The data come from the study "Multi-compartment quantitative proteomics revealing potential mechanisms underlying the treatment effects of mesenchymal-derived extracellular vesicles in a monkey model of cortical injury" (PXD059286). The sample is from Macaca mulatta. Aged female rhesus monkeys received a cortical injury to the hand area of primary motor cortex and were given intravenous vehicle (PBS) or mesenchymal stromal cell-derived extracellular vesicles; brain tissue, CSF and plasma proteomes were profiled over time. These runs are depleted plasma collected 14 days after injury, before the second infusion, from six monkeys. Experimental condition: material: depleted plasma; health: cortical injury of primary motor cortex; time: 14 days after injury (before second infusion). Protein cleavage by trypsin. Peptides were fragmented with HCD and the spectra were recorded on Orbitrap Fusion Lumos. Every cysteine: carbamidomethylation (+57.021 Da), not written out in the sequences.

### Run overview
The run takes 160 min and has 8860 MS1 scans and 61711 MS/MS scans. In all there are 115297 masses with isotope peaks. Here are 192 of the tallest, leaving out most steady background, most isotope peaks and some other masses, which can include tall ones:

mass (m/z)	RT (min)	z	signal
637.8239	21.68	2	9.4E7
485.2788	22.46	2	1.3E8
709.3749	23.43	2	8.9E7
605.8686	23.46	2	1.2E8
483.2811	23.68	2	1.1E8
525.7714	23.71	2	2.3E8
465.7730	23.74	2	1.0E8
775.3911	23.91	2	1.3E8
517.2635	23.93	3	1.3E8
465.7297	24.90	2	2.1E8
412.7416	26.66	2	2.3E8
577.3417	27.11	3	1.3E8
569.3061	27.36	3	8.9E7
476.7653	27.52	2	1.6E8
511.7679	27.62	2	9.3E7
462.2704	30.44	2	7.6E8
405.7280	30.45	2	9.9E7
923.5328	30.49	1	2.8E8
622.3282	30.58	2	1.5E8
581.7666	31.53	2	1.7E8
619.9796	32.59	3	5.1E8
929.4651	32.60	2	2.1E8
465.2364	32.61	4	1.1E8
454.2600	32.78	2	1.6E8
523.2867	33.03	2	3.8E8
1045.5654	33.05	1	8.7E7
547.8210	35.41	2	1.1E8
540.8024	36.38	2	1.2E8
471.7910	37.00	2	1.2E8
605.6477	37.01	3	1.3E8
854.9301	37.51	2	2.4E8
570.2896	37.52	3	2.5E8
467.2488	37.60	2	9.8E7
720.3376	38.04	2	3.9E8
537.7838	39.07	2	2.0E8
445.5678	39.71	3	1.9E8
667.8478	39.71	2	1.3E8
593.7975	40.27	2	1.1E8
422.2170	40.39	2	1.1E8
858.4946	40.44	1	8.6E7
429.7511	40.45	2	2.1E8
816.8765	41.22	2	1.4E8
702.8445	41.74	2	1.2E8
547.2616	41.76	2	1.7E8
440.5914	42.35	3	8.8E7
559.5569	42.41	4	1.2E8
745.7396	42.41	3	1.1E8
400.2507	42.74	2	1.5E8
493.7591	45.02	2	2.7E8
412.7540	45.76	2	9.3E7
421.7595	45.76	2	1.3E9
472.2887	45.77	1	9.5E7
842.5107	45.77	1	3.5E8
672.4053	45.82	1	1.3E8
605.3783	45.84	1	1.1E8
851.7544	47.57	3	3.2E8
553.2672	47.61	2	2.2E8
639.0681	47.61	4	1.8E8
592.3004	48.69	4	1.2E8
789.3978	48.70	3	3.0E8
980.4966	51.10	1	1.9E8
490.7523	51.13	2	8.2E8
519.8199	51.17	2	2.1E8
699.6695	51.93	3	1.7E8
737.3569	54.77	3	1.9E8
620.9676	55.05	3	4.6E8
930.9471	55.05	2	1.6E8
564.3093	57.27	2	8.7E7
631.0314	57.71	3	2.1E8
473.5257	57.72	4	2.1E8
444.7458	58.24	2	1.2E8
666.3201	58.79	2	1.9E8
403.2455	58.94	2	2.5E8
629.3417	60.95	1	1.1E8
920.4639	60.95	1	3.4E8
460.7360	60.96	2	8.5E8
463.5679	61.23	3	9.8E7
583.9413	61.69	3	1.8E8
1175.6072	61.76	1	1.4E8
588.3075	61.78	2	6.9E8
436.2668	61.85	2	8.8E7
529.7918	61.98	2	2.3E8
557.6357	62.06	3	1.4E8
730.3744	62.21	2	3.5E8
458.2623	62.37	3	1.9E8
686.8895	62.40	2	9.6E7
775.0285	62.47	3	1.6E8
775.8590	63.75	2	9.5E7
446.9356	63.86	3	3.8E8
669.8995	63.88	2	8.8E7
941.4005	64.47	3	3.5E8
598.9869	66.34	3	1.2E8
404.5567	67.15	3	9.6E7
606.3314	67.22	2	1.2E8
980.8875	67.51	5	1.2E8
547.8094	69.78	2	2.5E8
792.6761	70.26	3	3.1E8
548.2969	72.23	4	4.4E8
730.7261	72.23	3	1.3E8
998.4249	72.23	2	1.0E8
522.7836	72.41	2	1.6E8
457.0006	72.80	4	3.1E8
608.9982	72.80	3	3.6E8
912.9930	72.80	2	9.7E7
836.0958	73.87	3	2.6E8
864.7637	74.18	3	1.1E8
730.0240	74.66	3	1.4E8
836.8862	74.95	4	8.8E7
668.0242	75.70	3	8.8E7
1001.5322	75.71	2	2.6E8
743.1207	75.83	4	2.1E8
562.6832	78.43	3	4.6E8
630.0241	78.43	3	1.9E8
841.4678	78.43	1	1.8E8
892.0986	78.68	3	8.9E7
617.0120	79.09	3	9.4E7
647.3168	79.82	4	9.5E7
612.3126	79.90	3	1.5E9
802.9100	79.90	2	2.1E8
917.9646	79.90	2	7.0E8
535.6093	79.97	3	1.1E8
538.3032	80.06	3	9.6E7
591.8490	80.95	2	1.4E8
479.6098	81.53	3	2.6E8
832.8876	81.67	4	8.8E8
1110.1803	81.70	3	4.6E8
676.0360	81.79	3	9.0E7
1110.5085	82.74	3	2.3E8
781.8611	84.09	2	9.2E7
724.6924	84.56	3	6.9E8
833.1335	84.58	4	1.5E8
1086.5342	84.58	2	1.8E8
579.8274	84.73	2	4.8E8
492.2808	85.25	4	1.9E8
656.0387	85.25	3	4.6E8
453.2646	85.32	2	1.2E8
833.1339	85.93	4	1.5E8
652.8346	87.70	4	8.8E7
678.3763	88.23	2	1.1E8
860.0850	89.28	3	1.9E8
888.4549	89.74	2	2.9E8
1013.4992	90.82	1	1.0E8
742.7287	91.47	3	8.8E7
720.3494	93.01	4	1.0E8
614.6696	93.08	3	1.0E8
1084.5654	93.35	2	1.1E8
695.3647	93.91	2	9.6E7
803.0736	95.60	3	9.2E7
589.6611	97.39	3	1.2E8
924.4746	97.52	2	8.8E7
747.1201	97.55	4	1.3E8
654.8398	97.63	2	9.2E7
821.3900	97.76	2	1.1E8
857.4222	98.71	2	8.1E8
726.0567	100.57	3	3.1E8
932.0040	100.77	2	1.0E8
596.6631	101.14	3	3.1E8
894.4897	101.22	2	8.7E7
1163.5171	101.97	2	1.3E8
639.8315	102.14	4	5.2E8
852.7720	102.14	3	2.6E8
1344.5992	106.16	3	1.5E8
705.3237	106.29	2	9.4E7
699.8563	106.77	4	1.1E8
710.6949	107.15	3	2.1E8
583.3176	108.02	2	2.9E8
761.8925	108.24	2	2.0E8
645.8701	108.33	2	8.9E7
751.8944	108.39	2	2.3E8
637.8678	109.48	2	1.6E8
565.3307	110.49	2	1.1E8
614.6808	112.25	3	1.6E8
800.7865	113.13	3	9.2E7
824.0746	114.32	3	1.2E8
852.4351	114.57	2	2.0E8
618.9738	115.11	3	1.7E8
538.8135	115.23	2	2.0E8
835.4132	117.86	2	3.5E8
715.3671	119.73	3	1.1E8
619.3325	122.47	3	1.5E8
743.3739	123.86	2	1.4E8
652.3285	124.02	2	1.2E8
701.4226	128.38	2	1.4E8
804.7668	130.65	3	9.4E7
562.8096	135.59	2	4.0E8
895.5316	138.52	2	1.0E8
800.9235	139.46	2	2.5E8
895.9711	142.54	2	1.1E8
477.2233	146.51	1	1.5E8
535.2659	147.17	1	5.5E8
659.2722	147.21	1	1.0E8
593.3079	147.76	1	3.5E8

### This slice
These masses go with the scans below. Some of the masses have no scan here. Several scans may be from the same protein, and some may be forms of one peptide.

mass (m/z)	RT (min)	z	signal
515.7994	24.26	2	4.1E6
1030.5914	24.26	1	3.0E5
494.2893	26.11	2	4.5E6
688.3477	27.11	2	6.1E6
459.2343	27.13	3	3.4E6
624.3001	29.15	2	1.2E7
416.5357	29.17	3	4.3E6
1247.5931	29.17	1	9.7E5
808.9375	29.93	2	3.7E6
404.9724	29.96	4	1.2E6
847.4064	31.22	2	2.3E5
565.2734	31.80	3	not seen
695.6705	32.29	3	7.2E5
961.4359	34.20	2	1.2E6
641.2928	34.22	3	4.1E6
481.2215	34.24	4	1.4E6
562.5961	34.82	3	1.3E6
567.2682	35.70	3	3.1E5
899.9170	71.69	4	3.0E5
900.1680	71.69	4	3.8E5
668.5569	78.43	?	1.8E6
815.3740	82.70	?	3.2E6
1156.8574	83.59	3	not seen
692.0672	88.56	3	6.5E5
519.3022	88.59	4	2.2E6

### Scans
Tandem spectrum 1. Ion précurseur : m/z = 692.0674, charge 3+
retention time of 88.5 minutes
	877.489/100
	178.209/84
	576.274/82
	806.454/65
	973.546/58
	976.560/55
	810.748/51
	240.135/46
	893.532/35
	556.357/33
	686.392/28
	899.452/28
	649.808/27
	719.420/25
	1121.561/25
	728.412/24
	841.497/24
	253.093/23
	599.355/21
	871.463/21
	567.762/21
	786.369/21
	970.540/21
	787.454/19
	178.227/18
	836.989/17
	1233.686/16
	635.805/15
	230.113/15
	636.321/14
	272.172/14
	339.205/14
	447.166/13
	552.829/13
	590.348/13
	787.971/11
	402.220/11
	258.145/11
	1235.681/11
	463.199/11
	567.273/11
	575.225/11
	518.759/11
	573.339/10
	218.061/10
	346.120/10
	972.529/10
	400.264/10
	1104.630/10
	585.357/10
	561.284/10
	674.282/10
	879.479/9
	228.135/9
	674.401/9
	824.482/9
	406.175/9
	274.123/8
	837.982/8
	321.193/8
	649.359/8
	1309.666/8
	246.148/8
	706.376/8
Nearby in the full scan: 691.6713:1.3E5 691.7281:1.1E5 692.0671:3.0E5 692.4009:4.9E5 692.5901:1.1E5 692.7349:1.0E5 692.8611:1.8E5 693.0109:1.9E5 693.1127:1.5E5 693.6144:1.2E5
Peptide: KCLVNLIEKVASYGVKPR (confidence 99%)
Labelled peaks:
	877.489/100 y8+
	178.209/84 ?
	576.274/82 ?
	806.454/65 y7+
	973.546/58 y17++
	976.560/55 y9+
	810.748/51 ?
	240.135/46 internal EK-H2O
	893.532/35 y16++
	556.357/33 y5+
	686.392/28 precursor-NH3+++
	899.452/28 ?
	649.808/27 ?
	719.420/25 y6+
	1121.561/25 ?
	728.412/24 b6+
	841.497/24 b7+
	253.093/23 ?
	599.355/21 b10++
	871.463/21 ?
	567.762/21 ?
	786.369/21 ?
	970.540/21 b8+
	787.454/19 y14++
	178.227/18 ?
	836.989/17 y15++
	1233.686/16 y11+
	635.805/15 ?
	230.113/15 ?
	636.321/14 ?
	272.172/14 y2+
	339.205/14 ?
	447.166/13 ?
	552.829/13 y10++
	590.348/13 b10-H2O++
	787.971/11 ?
	402.220/11 b3+
	258.145/11 internal EK
	1235.681/11 ?
	463.199/11 ?
	567.273/11 ?
	575.225/11 ?
	518.759/11 ?
	573.339/10 ?
	218.061/10 ?
	346.120/10 ?
	972.529/10 ?
	400.264/10 y3+
	1104.630/10 ?
	585.357/10 ?
	561.284/10 ?
	674.282/10 ?
	879.479/9 ?
	228.135/9 internal NL
	674.401/9 ?
	824.482/9 ?
	406.175/9 ?
	274.123/8 internal CL
	837.982/8 ?
	321.193/8 ?
	649.359/8 ?
	1309.666/8 ?
	246.148/8 ?
	706.376/8 ?

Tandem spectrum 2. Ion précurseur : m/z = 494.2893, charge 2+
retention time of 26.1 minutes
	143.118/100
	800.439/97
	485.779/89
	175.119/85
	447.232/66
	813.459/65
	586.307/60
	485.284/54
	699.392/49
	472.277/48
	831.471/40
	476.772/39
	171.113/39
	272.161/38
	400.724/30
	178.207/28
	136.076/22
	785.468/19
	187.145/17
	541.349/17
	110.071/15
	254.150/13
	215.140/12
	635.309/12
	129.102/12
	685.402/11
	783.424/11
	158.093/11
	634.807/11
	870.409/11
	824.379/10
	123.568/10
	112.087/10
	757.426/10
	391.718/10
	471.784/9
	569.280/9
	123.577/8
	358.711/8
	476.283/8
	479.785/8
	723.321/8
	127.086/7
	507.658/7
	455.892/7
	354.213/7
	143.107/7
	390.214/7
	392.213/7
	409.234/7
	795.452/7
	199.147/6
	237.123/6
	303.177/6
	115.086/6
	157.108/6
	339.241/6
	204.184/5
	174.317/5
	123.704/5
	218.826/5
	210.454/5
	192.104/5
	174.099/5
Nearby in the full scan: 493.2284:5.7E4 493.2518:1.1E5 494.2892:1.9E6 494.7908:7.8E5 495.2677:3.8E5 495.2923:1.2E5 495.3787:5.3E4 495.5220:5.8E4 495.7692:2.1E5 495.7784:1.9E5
Peptide: GLTLRGSQR (confidence 99%)
Labelled peaks:
	143.118/100 a2+
	800.439/97 y7-NH3+
	485.779/89 precursor-NH3++
	175.119/85 y1+
	447.232/66 y4+
	813.459/65 b8+
	586.307/60 y5-NH3+
	485.284/54 precursor-H2O++
	699.392/49 y6-NH3+
	472.277/48 ?
	831.471/40 ?
	476.772/39 ?
	171.113/39 b2+
	272.161/38 b3+
	400.724/30 y7-NH3++
	178.207/28 ?
	136.076/22 ?
	785.468/19 a8+
	187.145/17 internal LT-CO
	541.349/17 b5+
	110.071/15 ?
	254.150/13 b3-H2O+
	215.140/12 internal LT
	635.309/12 ?
	129.102/12 ?
	685.402/11 b7+
	783.424/11 ?
	158.093/11 y1-NH3+
	634.807/11 ?
	870.409/11 ?
	824.379/10 ?
	123.568/10 ?
	112.087/10 immonium R-NH3
	757.426/10 ?
	391.718/10 ?
	471.784/9 ?
	569.280/9 ?
	123.577/8 ?
	358.711/8 y6++
	476.283/8 ?
	479.785/8 ?
	723.321/8 ?
	127.086/7 ?
	507.658/7 ?
	455.892/7 ?
	354.213/7 ?
	143.107/7 ?
	390.214/7 y3+
	392.213/7 ?
	409.234/7 y7++
	795.452/7 b8-H2O+
	199.147/6 ?
	237.123/6 ?
	303.177/6 y2+
	115.086/6 ?
	157.108/6 y1-H2O+
	339.241/6 ?
	204.184/5 ?
	174.317/5 ?
	123.704/5 ?
	218.826/5 ?
	210.454/5 ?
	192.104/5 ?
	174.099/5 ?

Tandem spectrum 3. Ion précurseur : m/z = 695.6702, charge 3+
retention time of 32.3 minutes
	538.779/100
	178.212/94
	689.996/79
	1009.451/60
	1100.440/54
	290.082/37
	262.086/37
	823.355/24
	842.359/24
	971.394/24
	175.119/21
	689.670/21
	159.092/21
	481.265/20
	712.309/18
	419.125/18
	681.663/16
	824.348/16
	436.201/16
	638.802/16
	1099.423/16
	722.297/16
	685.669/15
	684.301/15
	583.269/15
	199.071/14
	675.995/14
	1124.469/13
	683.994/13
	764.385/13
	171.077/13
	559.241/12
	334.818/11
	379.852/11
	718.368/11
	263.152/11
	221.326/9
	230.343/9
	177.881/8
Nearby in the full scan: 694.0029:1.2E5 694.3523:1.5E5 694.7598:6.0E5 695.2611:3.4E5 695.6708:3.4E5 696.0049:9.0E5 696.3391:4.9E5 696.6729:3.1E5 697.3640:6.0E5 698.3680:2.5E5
Peptide: VGSRYRLEDSVTYHCSR (confidence 90%)
Labelled peaks:
	538.779/100 b9++
	178.212/94 ?
	689.996/79 precursor-NH3+++
	1009.451/60 y8+
	1100.440/54 ?
	290.082/37 ?
	262.086/37 ?
	823.355/24 y6+
	842.359/24 ?
	971.394/24 ?
	175.119/21 y1+
	689.670/21 precursor-H2O+++
	159.092/21 ?
	481.265/20 b8++
	712.309/18 ?
	419.125/18 ?
	681.663/16 ?
	824.348/16 ?
	436.201/16 ?
	638.802/16 ?
	1099.423/16 ?
	722.297/16 y5+
	685.669/15 ?
	684.301/15 ?
	583.269/15 ?
	199.071/14 ?
	675.995/14 ?
	1124.469/13 y9+
	683.994/13 ?
	764.385/13 ?
	171.077/13 ?
	559.241/12 y4+
	334.818/11 ?
	379.852/11 ?
	718.368/11 ?
	263.152/11 ?
	221.326/9 ?
	230.343/9 ?
	177.881/8 ?
Further peaks fit a co-eluting peptide: CEEEEEFTCR (2+), giving 290.082 b2+ | 419.125 b3+ | 436.201 y3+ | 583.269 y4+ | 712.309 y5+

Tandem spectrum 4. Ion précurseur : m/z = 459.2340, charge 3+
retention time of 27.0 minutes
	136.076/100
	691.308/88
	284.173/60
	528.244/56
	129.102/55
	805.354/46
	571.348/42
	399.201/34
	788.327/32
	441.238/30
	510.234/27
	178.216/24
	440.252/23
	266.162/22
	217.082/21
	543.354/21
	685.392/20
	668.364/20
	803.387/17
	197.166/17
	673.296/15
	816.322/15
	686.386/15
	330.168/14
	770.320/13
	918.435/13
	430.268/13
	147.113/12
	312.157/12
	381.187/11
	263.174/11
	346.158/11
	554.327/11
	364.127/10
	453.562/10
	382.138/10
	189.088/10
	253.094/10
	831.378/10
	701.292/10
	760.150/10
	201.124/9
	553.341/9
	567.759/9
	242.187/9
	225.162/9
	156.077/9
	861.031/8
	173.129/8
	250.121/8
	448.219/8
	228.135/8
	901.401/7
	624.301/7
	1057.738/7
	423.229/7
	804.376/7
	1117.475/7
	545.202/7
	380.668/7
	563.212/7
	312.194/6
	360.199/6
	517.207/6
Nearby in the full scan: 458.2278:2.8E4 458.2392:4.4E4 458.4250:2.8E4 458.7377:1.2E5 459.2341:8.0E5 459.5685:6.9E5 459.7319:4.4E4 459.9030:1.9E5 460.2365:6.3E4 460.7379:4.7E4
Peptide: KLSEINYEDHK (confidence 99%)
Labelled peaks:
	136.076/100 immonium Y
	691.308/88 y5+
	284.173/60 y2+
	528.244/56 y4+
	129.102/55 y1-H2O+
	805.354/46 y6+
	571.348/42 b5+
	399.201/34 y3+
	788.327/32 y6-NH3+
	441.238/30 b4-NH3+
	510.234/27 y4-H2O+
	178.216/24 ?
	440.252/23 b4-H2O+
	266.162/22 y2-H2O+
	217.082/21 internal SE
	543.354/21 a5+
	685.392/20 b6+
	668.364/20 b6-NH3+
	803.387/17 ?
	197.166/17 ?
	673.296/15 y5-H2O+
	816.322/15 ?
	686.386/15 ?
	330.168/14 internal LSE
	770.320/13 ?
	918.435/13 y7+
	430.268/13 ?
	147.113/12 y1+
	312.157/12 internal LSE-H2O
	381.187/11 y3-H2O+
	263.174/11 ?
	346.158/11 y5++
	554.327/11 b5-NH3+
	364.127/10 internal EDH-H2O
	453.562/10 precursor-NH3+++
	382.138/10 internal EDH
	189.088/10 internal SE-CO
	253.094/10 internal DH
	831.378/10 ?
	701.292/10 ?
	760.150/10 ?
	201.124/9 internal LS
	553.341/9 b5-H2O+
	567.759/9 y9++
	242.187/9 b2+
	225.162/9 b2-NH3+
	156.077/9 ?
	861.031/8 ?
	173.129/8 internal LS-CO
	250.121/8 ?
	448.219/8 ?
	228.135/8 internal IN
	901.401/7 y7-NH3+
	624.301/7 y10++
	1057.738/7 ?
	423.229/7 ?
	804.376/7 ?
	1117.475/7 y9-NH3+
	545.202/7 internal YEDH
	380.668/7 ?
	563.212/7 ?
	312.194/6 b3-NH3+
	360.199/6 ?
	517.207/6 ?

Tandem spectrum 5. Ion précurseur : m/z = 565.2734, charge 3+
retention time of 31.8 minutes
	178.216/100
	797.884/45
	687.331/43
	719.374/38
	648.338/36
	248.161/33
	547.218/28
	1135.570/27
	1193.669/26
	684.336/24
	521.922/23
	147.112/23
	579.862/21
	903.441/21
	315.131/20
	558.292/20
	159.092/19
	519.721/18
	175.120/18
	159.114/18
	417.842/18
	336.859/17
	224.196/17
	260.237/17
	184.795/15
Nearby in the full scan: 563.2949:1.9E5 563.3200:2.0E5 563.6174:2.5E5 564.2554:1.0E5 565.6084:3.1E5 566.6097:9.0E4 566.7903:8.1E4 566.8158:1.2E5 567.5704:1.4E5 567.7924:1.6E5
Peptide: KVSDQESSNADWVTK (confidence 90%)
Labelled peaks:
	178.216/100 ?
	797.884/45 ?
	687.331/43 b6+
	719.374/38 y6+
	648.338/36 y5+
	248.161/33 y2+
	547.218/28 ?
	1135.570/27 ?
	1193.669/26 ?
	684.336/24 ?
	521.922/23 ?
	147.112/23 y1+
	579.862/21 ?
	903.441/21 ?
	315.131/20 ?
	558.292/20 b5+
	159.092/19 immonium W
	519.721/18 ?
	175.120/18 ?
	159.114/18 ?
	417.842/18 ?
	336.859/17 ?
	224.196/17 ?
	260.237/17 ?
	184.795/15 ?

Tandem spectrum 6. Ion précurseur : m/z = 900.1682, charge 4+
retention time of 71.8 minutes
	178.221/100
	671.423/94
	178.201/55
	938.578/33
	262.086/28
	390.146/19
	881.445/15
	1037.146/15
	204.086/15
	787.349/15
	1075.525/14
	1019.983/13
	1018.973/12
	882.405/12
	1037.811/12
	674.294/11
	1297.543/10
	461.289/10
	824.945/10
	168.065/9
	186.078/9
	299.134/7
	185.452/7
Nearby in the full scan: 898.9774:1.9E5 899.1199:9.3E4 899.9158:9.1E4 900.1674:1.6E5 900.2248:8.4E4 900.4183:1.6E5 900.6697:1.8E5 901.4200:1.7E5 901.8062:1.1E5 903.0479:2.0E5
Peptide: TCQVN(+0.98)GRWSGQTAICDNGAGYCSNPGIPIGTRK via the M+1 peak (confidence 85%)
Labelled peaks:
	178.221/100 ?
	671.423/94 y6+
	178.201/55 ?
	938.578/33 y9+
	262.086/28 b2+
	390.146/19 b3+
	881.445/15 y17++
	1037.146/15 ?
	204.086/15 ?
	787.349/15 ?
	1075.525/14 y20++
	1019.983/13 ?
	1018.973/12 y19++
	882.405/12 ?
	1037.811/12 ?
	674.294/11 ?
	1297.543/10 ?
	461.289/10 y4+
	824.945/10 ?
	168.065/9 ?
	186.078/9 ?
	299.134/7 internal SNP
	185.452/7 ?

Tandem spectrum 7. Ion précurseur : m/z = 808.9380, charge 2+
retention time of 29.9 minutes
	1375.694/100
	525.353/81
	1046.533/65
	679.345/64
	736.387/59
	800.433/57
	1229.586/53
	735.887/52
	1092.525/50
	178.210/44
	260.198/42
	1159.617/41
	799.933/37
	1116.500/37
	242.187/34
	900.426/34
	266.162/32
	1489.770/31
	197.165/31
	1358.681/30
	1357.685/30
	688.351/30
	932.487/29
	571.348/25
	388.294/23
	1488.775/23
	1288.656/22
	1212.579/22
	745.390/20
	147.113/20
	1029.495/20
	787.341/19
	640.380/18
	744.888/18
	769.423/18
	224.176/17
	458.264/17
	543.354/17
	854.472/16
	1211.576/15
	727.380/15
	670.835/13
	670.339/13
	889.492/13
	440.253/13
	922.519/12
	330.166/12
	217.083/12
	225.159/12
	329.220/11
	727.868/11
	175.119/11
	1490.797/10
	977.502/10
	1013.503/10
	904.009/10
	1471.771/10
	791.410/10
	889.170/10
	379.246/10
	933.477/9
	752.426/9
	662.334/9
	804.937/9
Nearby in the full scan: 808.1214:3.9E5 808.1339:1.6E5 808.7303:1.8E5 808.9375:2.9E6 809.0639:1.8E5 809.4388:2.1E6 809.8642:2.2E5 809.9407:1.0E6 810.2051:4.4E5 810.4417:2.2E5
Against scan 4, this peptide measures about 241.18 Da heavier. Recurring here: scan 4's b2+, b5+ and y1+. Moved by the same mass: scan 4's y2+ to 525.353 (y4+ here), y3+ to 640.380 (y5+ here), y4+ to 769.423 (y6+ here), y5+ to 932.487 (y7+ here), y6+ to 1046.533 (y8+ here).
Peptide: KLSEINYEDHKLK (confidence 99%)
Labelled peaks:
	1375.694/100 y11+
	525.353/81 y4+
	1046.533/65 y8+
	679.345/64 b11++
	736.387/59 b12++ M+1
	800.433/57 precursor-NH3++
	1229.586/53 b10+
	735.887/52 b12++
	1092.525/50 b9+
	178.210/44 ?
	260.198/42 y2+
	1159.617/41 y9+
	799.933/37 precursor-H2O++
	1116.500/37 ?
	242.187/34 b2+
	900.426/34 ?
	266.162/32 internal HK
	1489.770/31 y12+ M+1
	197.165/31 ?
	1358.681/30 b11+ M+1
	1357.685/30 b11+
	688.351/30 y11++
	932.487/29 y7+
	571.348/25 b5+
	388.294/23 y3+
	1488.775/23 y12+
	1288.656/22 y10+
	1212.579/22 b10-H2O+ M+1
	745.390/20 y12++ M+1
	147.113/20 y1+
	1029.495/20 ?
	787.341/19 ?
	640.380/18 y5+
	744.888/18 y12++
	769.423/18 y6+
	224.176/17 b2-H2O+
	458.264/17 b4+
	543.354/17 a5+
	854.472/16 ?
	1211.576/15 b10-H2O+
	727.380/15 b12-NH3++
	670.835/13 b11-NH3++
	670.339/13 b11-H2O++
	889.492/13 ?
	440.253/13 b4-H2O+
	922.519/12 ?
	330.166/12 internal LSE
	217.083/12 internal SE
	225.159/12 b2-NH3+
	329.220/11 b3+
	727.868/11 ?
	175.119/11 ?
	1490.797/10 ?
	977.502/10 b8+
	1013.503/10 ?
	904.009/10 ?
	1471.771/10 ?
	791.410/10 ?
	889.170/10 ?
	379.246/10 internal HKL
	933.477/9 ?
	752.426/9 ?
	662.334/9 ?
	804.937/9 ?

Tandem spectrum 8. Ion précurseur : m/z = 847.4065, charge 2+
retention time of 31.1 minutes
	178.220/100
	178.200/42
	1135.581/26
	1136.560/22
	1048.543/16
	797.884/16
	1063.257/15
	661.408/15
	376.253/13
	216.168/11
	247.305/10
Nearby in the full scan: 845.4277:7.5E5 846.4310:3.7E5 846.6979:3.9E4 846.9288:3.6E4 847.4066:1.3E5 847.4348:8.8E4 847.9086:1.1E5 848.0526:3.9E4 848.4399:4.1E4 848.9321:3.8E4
Peptide: VSDQESSNADWVTKK (confidence 90%)
Labelled peaks:
	178.220/100 ?
	178.200/42 ?
	1135.581/26 y10+
	1136.560/22 ?
	1048.543/16 y9+
	797.884/16 y14++
	1063.257/15 ?
	661.408/15 y5+
	376.253/13 y3+
	216.168/11 ?
	247.305/10 ?

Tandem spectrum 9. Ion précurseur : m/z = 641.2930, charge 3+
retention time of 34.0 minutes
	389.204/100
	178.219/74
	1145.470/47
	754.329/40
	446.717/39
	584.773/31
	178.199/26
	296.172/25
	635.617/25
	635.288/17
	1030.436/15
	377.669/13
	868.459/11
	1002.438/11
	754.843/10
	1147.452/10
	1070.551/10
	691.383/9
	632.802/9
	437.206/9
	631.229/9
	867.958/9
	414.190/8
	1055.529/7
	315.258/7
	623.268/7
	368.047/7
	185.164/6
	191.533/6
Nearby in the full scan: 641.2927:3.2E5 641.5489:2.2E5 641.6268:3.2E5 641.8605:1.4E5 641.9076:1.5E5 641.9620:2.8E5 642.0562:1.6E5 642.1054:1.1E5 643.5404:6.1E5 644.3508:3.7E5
Peptide: CPRPQDFEN(+0.98)GEYRPR (confidence 90%)
Labelled peaks:
	389.204/100 y6++
	178.219/74 ?
	1145.470/47 b9+
	754.329/40 b6+
	446.717/39 y7++
	584.773/31 y9++
	178.199/26 ?
	296.172/25 y4++
	635.617/25 precursor-NH3+++
	635.288/17 precursor-H2O+++
	1030.436/15 b8+
	377.669/13 b6++
	868.459/11 ?
	1002.438/11 ?
	754.843/10 y12++
	1147.452/10 ?
	1070.551/10 ?
	691.383/9 ?
	632.802/9 ?
	437.206/9 ?
	631.229/9 ?
	867.958/9 ?
	414.190/8 b3+
	1055.529/7 ?
	315.258/7 ?
	623.268/7 ?
	368.047/7 ?
	185.164/6 ?
	191.533/6 ?

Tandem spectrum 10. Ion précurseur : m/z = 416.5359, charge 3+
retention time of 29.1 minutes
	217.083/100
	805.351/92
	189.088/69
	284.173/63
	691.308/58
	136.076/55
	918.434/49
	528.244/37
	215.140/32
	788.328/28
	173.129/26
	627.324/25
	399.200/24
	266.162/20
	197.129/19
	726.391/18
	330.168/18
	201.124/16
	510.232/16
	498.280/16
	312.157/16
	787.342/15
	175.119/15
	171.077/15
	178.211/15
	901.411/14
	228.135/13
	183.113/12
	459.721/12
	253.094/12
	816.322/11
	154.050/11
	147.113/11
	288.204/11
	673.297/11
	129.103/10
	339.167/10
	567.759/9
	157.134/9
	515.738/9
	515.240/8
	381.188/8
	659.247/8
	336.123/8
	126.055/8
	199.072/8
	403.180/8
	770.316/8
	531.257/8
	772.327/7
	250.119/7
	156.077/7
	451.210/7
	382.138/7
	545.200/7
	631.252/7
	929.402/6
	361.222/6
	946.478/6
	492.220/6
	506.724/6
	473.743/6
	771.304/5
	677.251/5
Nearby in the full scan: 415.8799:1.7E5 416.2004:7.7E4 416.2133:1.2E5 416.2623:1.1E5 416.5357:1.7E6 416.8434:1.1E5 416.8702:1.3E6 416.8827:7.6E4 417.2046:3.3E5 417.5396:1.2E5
Compared with scan 4, this peptide measures about 128.09 Da lighter. The peaks in common include that scan's y1+, y2+, y3+, y4+, y5+, y6+, y7+ and y9++.
Peptide: LSEINYEDHK (confidence 99%)
Labelled peaks:
	217.083/100 internal SE
	805.351/92 y6+
	189.088/69 internal SE-CO
	284.173/63 y2+
	691.308/58 y5+
	136.076/55 immonium Y
	918.434/49 y7+
	528.244/37 y4+
	215.140/32 ?
	788.328/28 y6-NH3+
	173.129/26 a2+
	627.324/25 ?
	399.200/24 y3+
	266.162/20 y2-H2O+
	197.129/19 ?
	726.391/18 ?
	330.168/18 b3+
	201.124/16 b2+
	510.232/16 y4-H2O+
	498.280/16 ?
	312.157/16 b3-H2O+
	787.342/15 y6-H2O+
	175.119/15 ?
	171.077/15 ?
	178.211/15 ?
	901.411/14 y7-NH3+
	228.135/13 internal IN
	183.113/12 b2-H2O+
	459.721/12 y7++
	253.094/12 internal DH
	816.322/11 ?
	154.050/11 ?
	147.113/11 y1+
	288.204/11 ?
	673.297/11 y5-H2O+
	129.103/10 y1-H2O+
	339.167/10 ?
	567.759/9 y9++
	157.134/9 ?
	515.738/9 y8-H2O++ M+1
	515.240/8 y8-H2O++
	381.188/8 y3-H2O+
	659.247/8 ?
	336.123/8 ?
	126.055/8 ?
	199.072/8 internal SE-H2O
	403.180/8 y6++
	770.316/8 ?
	531.257/8 ?
	772.327/7 ?
	250.119/7 ?
	156.077/7 ?
	451.210/7 y7-NH3++
	382.138/7 internal EDH
	545.200/7 internal YEDH
	631.252/7 ?
	929.402/6 ?
	361.222/6 ?
	946.478/6 ?
	492.220/6 ?
	506.724/6 ?
	473.743/6 ?
	771.304/5 ?
	677.251/5 ?

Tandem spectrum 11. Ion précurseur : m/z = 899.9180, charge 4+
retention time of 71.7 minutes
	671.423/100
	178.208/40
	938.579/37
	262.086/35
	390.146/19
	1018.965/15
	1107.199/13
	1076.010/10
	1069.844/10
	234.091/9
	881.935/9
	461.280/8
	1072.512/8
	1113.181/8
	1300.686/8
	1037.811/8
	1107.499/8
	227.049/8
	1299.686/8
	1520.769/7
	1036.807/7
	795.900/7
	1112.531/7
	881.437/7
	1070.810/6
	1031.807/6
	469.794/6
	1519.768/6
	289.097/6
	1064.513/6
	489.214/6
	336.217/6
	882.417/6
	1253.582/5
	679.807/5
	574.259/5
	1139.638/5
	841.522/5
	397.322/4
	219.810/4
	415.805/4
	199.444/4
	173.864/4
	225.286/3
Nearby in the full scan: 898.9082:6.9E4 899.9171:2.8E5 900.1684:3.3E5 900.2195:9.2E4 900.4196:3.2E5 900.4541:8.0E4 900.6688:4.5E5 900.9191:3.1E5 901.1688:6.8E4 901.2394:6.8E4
Peptide: TCQVN(+0.98)GRWSGQTAICDNGAGYCSNPGIPIGTRK (confidence 65%); else TCQVNGRWSGQTAICDN(+0.98)GAGYCSNPGIPIGTRK (confidence 5%)
Labelled peaks under the best match:
	671.423/100 y6+
	178.208/40 ?
	938.579/37 y9+
	262.086/35 b2+
	390.146/19 b3+
	1018.965/15 y19++
	1107.199/13 ?
	1076.010/10 ?
	1069.844/10 y30+++
	234.091/9 a2+
	881.935/9 y17++ M+1
	461.280/8 y4+
	1072.512/8 ?
	1113.181/8 ?
	1300.686/8 y12+ M+1
	1037.811/8 ?
	1107.499/8 ?
	227.049/8 ?
	1299.686/8 y12+
	1520.769/7 y14+ M+1
	1036.807/7 y29+++
	795.900/7 y15++
	1112.531/7 y31+++
	881.437/7 y17++
	1070.810/6 ?
	1031.807/6 ?
	469.794/6 y9++
	1519.768/6 y14+
	289.097/6 internal CQ
	1064.513/6 ?
	489.214/6 b4+
	336.217/6 y6++
	882.417/6 ?
	1253.582/5 ?
	679.807/5 b12-H2O++
	574.259/5 b10++
	1139.638/5 y11+
	841.522/5 y8+
	397.322/4 ?
	219.810/4 ?
	415.805/4 ?
	199.444/4 ?
	173.864/4 ?
	225.286/3 ?

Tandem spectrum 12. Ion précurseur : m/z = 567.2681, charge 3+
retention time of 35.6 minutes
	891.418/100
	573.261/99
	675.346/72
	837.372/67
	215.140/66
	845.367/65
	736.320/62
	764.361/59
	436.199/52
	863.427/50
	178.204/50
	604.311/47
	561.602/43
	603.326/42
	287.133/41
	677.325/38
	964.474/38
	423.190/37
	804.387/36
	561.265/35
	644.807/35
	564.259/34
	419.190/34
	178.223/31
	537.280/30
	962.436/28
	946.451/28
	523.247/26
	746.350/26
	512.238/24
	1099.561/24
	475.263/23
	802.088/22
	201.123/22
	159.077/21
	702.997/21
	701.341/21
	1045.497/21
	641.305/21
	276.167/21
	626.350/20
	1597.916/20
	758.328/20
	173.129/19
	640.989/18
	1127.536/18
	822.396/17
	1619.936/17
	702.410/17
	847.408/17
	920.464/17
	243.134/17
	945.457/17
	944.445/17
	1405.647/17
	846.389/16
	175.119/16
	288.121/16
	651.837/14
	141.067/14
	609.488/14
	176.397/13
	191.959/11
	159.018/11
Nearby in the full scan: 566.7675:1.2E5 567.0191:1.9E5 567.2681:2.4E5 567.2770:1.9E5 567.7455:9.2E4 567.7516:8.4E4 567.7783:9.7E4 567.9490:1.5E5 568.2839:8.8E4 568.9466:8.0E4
Peptide: YRLEDSVTYHCSR(+14.02) (confidence 65%)
Labelled peaks:
	891.418/100 ?
	573.261/99 y4+
	675.346/72 ?
	837.372/67 y6+
	215.140/66 ?
	845.367/65 ?
	736.320/62 y5+
	764.361/59 b6+
	436.199/52 y3+
	863.427/50 b7+
	178.204/50 ?
	604.311/47 ?
	561.602/43 precursor-H2O+++ M+1
	603.326/42 ?
	287.133/41 y4++
	677.325/38 b5+
	964.474/38 b8+
	423.190/37 ?
	804.387/36 ?
	561.265/35 precursor-H2O+++
	644.807/35 ?
	564.259/34 ?
	419.190/34 y6++
	178.223/31 ?
	537.280/30 ?
	962.436/28 ?
	946.451/28 ?
	523.247/26 ?
	746.350/26 b6-H2O+
	512.238/24 y8++
	1099.561/24 ?
	475.263/23 ?
	802.088/22 ?
	201.123/22 ?
	159.077/21 ?
	702.997/21 ?
	701.341/21 ?
	1045.497/21 ?
	641.305/21 ?
	276.167/21 y2+
	626.350/20 ?
	1597.916/20 ?
	758.328/20 ?
	173.129/19 ?
	640.989/18 ?
	1127.536/18 b9+
	822.396/17 ?
	1619.936/17 ?
	702.410/17 ?
	847.408/17 ?
	920.464/17 ?
	243.134/17 ?
	945.457/17 ?
	944.445/17 ?
	1405.647/17 ?
	846.389/16 ?
	175.119/16 ?
	288.121/16 ?
	651.837/14 ?
	141.067/14 ?
	609.488/14 ?
	176.397/13 ?
	191.959/11 ?
	159.018/11 ?

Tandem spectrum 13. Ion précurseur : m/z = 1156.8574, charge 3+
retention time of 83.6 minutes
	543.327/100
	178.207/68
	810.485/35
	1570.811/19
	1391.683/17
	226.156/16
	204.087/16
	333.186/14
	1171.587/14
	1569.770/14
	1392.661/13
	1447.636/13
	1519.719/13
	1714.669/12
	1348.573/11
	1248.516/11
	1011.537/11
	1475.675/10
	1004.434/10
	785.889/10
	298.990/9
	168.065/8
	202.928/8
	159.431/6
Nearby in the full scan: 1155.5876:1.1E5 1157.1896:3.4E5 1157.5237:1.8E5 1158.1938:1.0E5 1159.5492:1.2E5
Peptide: TCQVN(+0.98)GRWSGQTAICDNGAGYCSNPGIPIGTR (confidence 50%)
Labelled peaks:
	543.327/100 y5+
	178.207/68 ?
	810.485/35 y8+
	1570.811/19 ?
	1391.683/17 y13+
	226.156/16 ?
	204.087/16 ?
	333.186/14 y3+
	1171.587/14 y11+
	1569.770/14 ?
	1392.661/13 ?
	1447.636/13 b13+
	1519.719/13 y15+
	1714.669/12 ?
	1348.573/11 ?
	1248.516/11 ?
	1011.537/11 ?
	1475.675/10 ?
	1004.434/10 ?
	785.889/10 ?
	298.990/9 ?
	168.065/8 ?
	202.928/8 ?
	159.431/6 ?

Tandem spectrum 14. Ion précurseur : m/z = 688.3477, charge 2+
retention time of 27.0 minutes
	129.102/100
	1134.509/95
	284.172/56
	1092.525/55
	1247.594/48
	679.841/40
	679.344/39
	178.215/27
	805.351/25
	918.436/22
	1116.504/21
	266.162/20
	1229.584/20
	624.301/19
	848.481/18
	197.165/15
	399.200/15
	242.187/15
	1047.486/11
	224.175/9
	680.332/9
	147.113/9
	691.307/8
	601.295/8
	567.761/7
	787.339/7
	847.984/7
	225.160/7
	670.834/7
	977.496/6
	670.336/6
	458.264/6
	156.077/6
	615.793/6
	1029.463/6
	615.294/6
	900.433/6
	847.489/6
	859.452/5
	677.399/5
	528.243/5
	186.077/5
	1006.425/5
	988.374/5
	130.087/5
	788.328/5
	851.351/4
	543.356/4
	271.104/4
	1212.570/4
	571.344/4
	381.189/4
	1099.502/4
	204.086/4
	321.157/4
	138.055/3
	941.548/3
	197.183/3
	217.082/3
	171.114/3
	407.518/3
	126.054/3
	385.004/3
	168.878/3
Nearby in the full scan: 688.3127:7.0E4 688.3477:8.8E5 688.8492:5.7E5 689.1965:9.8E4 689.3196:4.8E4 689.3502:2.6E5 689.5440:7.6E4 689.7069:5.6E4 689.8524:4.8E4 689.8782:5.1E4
Same neutral mass as scan 4, at another charge and at about the same time. Recurring here: scan 4's y2+, y3+, y4+, y5+, y6+, y7+, y9++ and y10++.
Peptide: KLSEINYEDHK (confidence 99%)
Labelled peaks:
	129.102/100 y1-H2O+
	1134.509/95 y9+
	284.172/56 y2+
	1092.525/55 b9+
	1247.594/48 y10+
	679.841/40 precursor-NH3++
	679.344/39 precursor-H2O++
	178.215/27 ?
	805.351/25 y6+
	918.436/22 y7+
	1116.504/21 y9-H2O+
	266.162/20 y2-H2O+
	1229.584/20 b10+
	624.301/19 y10++
	848.481/18 ?
	197.165/15 ?
	399.200/15 y3+
	242.187/15 b2+
	1047.486/11 y8+
	224.175/9 b2-H2O+
	680.332/9 ?
	147.113/9 y1+
	691.307/8 y5+
	601.295/8 ?
	567.761/7 y9++
	787.339/7 y6-H2O+
	847.984/7 ?
	225.160/7 b2-NH3+
	670.834/7 ?
	977.496/6 b8+
	670.336/6 ?
	458.264/6 b4+
	156.077/6 ?
	615.793/6 y10-NH3++
	1029.463/6 y8-H2O+
	615.294/6 b10++
	900.433/6 y7-H2O+
	847.489/6 ?
	859.452/5 ?
	677.399/5 ?
	528.243/5 y4+
	186.077/5 ?
	1006.425/5 ?
	988.374/5 ?
	130.087/5 y1-NH3+
	788.328/5 y6-NH3+
	851.351/4 ?
	543.356/4 a5+
	271.104/4 ?
	1212.570/4 ?
	571.344/4 b5+
	381.189/4 y3-H2O+
	1099.502/4 ?
	204.086/4 ?
	321.157/4 ?
	138.055/3 ?
	941.548/3 ?
	197.183/3 ?
	217.082/3 internal SE
	171.114/3 ?
	407.518/3 ?
	126.054/3 ?
	385.004/3 ?
	168.878/3 ?

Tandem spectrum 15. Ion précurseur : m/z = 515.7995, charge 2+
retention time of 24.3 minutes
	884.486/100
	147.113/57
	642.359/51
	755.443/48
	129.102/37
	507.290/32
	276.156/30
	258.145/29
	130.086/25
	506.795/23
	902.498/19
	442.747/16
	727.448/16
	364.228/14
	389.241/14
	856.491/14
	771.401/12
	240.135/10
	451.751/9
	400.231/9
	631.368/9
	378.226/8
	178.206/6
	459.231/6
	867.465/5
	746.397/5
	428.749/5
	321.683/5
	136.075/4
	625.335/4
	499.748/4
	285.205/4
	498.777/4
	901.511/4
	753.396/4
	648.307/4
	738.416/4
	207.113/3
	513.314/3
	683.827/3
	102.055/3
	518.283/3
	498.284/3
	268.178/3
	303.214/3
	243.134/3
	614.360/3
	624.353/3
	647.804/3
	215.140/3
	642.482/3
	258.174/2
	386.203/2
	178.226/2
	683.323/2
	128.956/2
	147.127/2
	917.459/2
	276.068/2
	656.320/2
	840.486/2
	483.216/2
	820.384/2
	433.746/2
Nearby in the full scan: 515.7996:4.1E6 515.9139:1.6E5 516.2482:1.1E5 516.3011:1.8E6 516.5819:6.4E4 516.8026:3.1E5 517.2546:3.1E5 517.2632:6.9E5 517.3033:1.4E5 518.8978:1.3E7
Peptide: KRDLEIEK (confidence 99%)
Labelled peaks:
	884.486/100 b7+
	147.113/57 y1+
	642.359/51 b5+
	755.443/48 b6+
	129.102/37 y1-H2O+
	507.290/32 precursor-NH3++
	276.156/30 y2+
	258.145/29 y2-H2O+
	130.086/25 y1-NH3+
	506.795/23 precursor-H2O++
	902.498/19 y7+
	442.747/16 b7++
	727.448/16 a6+
	364.228/14 ?
	389.241/14 y3+
	856.491/14 a7+
	771.401/12 ?
	240.135/10 ?
	451.751/9 y7++
	400.231/9 b3+
	631.368/9 y5+
	378.226/8 b6++
	178.206/6 ?
	459.231/6 ?
	867.465/5 b7-NH3+
	746.397/5 y6+
	428.749/5 ?
	321.683/5 b5++
	136.075/4 ?
	625.335/4 b5-NH3+
	499.748/4 ?
	285.205/4 b2+
	498.777/4 ?
	901.511/4 ?
	753.396/4 ?
	648.307/4 ?
	738.416/4 b6-NH3+
	207.113/3 ?
	513.314/3 b4+
	683.827/3 ?
	102.055/3 immonium E
	518.283/3 y4+
	498.284/3 ?
	268.178/3 b2-NH3+
	303.214/3 ?
	243.134/3 internal LE
	614.360/3 a5+
	624.353/3 b5-H2O+
	647.804/3 ?
	215.140/3 internal LE-CO
	642.482/3 ?
	258.174/2 ?
	386.203/2 ?
	178.226/2 ?
	683.323/2 ?
	128.956/2 ?
	147.127/2 ?
	917.459/2 ?
	276.068/2 ?
	656.320/2 ?
	840.486/2 ?
	483.216/2 ?
	820.384/2 ?
	433.746/2 b7-H2O++

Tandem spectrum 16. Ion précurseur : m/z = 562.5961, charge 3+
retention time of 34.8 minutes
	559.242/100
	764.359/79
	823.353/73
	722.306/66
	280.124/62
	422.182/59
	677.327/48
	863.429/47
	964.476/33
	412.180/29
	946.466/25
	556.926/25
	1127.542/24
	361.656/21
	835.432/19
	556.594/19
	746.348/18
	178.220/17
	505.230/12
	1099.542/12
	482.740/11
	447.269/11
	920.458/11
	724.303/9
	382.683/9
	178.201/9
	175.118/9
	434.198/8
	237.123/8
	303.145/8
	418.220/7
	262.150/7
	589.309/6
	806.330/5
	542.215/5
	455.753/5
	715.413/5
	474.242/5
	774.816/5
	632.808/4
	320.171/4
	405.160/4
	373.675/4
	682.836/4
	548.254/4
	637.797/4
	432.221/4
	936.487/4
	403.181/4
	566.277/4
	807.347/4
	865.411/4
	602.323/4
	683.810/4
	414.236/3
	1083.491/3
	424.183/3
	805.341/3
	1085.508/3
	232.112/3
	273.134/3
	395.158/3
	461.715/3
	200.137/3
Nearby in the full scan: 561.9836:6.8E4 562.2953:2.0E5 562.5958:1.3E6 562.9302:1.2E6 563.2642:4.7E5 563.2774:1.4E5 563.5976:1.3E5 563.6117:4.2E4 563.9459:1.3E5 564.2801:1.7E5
Against scan 3, this peptide measures about 399.22 Da lighter. Recurring here: that scan's y1+, y4+, y5+ and y6+.
Peptide: YRLEDSVTYHCSR (confidence 99%)
Labelled peaks:
	559.242/100 y4+
	764.359/79 b6+
	823.353/73 y6+
	722.306/66 y5+
	280.124/62 y4++
	422.182/59 y3+
	677.327/48 b5+
	863.429/47 b7+
	964.476/33 b8+
	412.180/29 y6++
	946.466/25 b8-H2O+
	556.926/25 precursor-NH3+++
	1127.542/24 b9+
	361.656/21 y5++
	835.432/19 a7+
	556.594/19 precursor-H2O+++
	746.348/18 b6-H2O+
	178.220/17 ?
	505.230/12 y8++
	1099.542/12 a9+
	482.740/11 b8++
	447.269/11 ?
	920.458/11 ?
	724.303/9 ?
	382.683/9 b6++
	178.201/9 ?
	175.118/9 y1+
	434.198/8 ?
	237.123/8 ?
	303.145/8 b2-NH3+
	418.220/7 ?
	262.150/7 y2+
	589.309/6 ?
	806.330/5 y6-NH3+
	542.215/5 y4-NH3+
	455.753/5 ?
	715.413/5 ?
	474.242/5 ?
	774.816/5 ?
	632.808/4 b10++
	320.171/4 b2+
	405.160/4 y3-NH3+
	373.675/4 b6-H2O++
	682.836/4 ?
	548.254/4 ?
	637.797/4 ?
	432.221/4 b7++
	936.487/4 a8+
	403.181/4 internal DSVT
	566.277/4 ?
	807.347/4 ?
	865.411/4 ?
	602.323/4 ?
	683.810/4 y11++
	414.236/3 ?
	1083.491/3 ?
	424.183/3 ?
	805.341/3 y6-H2O+
	1085.508/3 ?
	232.112/3 ?
	273.134/3 ?
	395.158/3 ?
	461.715/3 y7++
	200.137/3 ?

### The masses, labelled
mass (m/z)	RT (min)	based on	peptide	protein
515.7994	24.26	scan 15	KRDLEIEK	Complement C2 (F6YJW2)
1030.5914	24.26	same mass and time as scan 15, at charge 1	KRDLEIEK	Complement C2 (F6YJW2)
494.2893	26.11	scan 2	GLTLRGSQR	Complement C2 (F6YJW2)
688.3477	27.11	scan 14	KLSEINYEDHK	Complement C2 (F6YJW2)
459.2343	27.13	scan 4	KLSEINYEDHK	Complement C2 (F6YJW2)
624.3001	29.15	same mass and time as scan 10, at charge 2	LSEINYEDHK	Complement C2 (F6YJW2)
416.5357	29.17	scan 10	LSEINYEDHK	Complement C2 (F6YJW2)
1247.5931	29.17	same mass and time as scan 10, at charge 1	LSEINYEDHK	Complement C2 (F6YJW2)
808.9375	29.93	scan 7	KLSEINYEDHKLK	Complement C2 (F6YJW2)
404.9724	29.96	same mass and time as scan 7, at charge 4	KLSEINYEDHKLK	Complement C2 (F6YJW2)
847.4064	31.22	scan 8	VSDQESSNADWVTKK	Complement C2 (F6YJW2)
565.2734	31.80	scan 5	KVSDQESSNADWVTK	Complement C2 (F6YJW2)
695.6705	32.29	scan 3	VGSRYRLEDSVTYHCSR	Complement C2 (F6YJW2)
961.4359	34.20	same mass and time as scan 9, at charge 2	CPRPQDFEN(+0.98)GEYRPR	Complement C2 (F6YJW2)
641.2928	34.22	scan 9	CPRPQDFEN(+0.98)GEYRPR	Complement C2 (F6YJW2)
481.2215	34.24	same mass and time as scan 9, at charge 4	CPRPQDFEN(+0.98)GEYRPR	Complement C2 (F6YJW2)
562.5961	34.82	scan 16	YRLEDSVTYHCSR	Complement C2 (F6YJW2)
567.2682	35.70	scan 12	YRLEDSVTYHCSR(+14.02) (uncertain)	Complement C2 (F6YJW2), if the peptide is right
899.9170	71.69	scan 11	TCQVN(+0.98)GRWSGQTAICDNGAGYCSNPGIPIGTRK (uncertain)	Complement C2 (F6YJW2), if the peptide is right
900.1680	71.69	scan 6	TCQVN(+0.98)GRWSGQTAICDNGAGYCSNPGIPIGTRK via the M+1 peak	Complement C2 (F6YJW2)
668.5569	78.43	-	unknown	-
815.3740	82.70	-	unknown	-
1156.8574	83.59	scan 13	TCQVN(+0.98)GRWSGQTAICDNGAGYCSNPGIPIGTR (uncertain)	Complement C2 (F6YJW2), if the peptide is right
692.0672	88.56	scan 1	KCLVNLIEKVASYGVKPR	Complement C2 (F6YJW2)
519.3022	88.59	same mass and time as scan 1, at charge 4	KCLVNLIEKVASYGVKPR	Complement C2 (F6YJW2)

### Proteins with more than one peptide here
- Scans 1, 2, 3, 4, 5, 6, 7, 8, 9, 10, 14, 15 and 16: 12 peptides of Complement C2 (C2, F6YJW2). These scans cover residues 605-619, 646-704, 793-810, 825-852 and 1046-1053 of its 1265 residues. Scans 11, 12 and 13 may belong here too.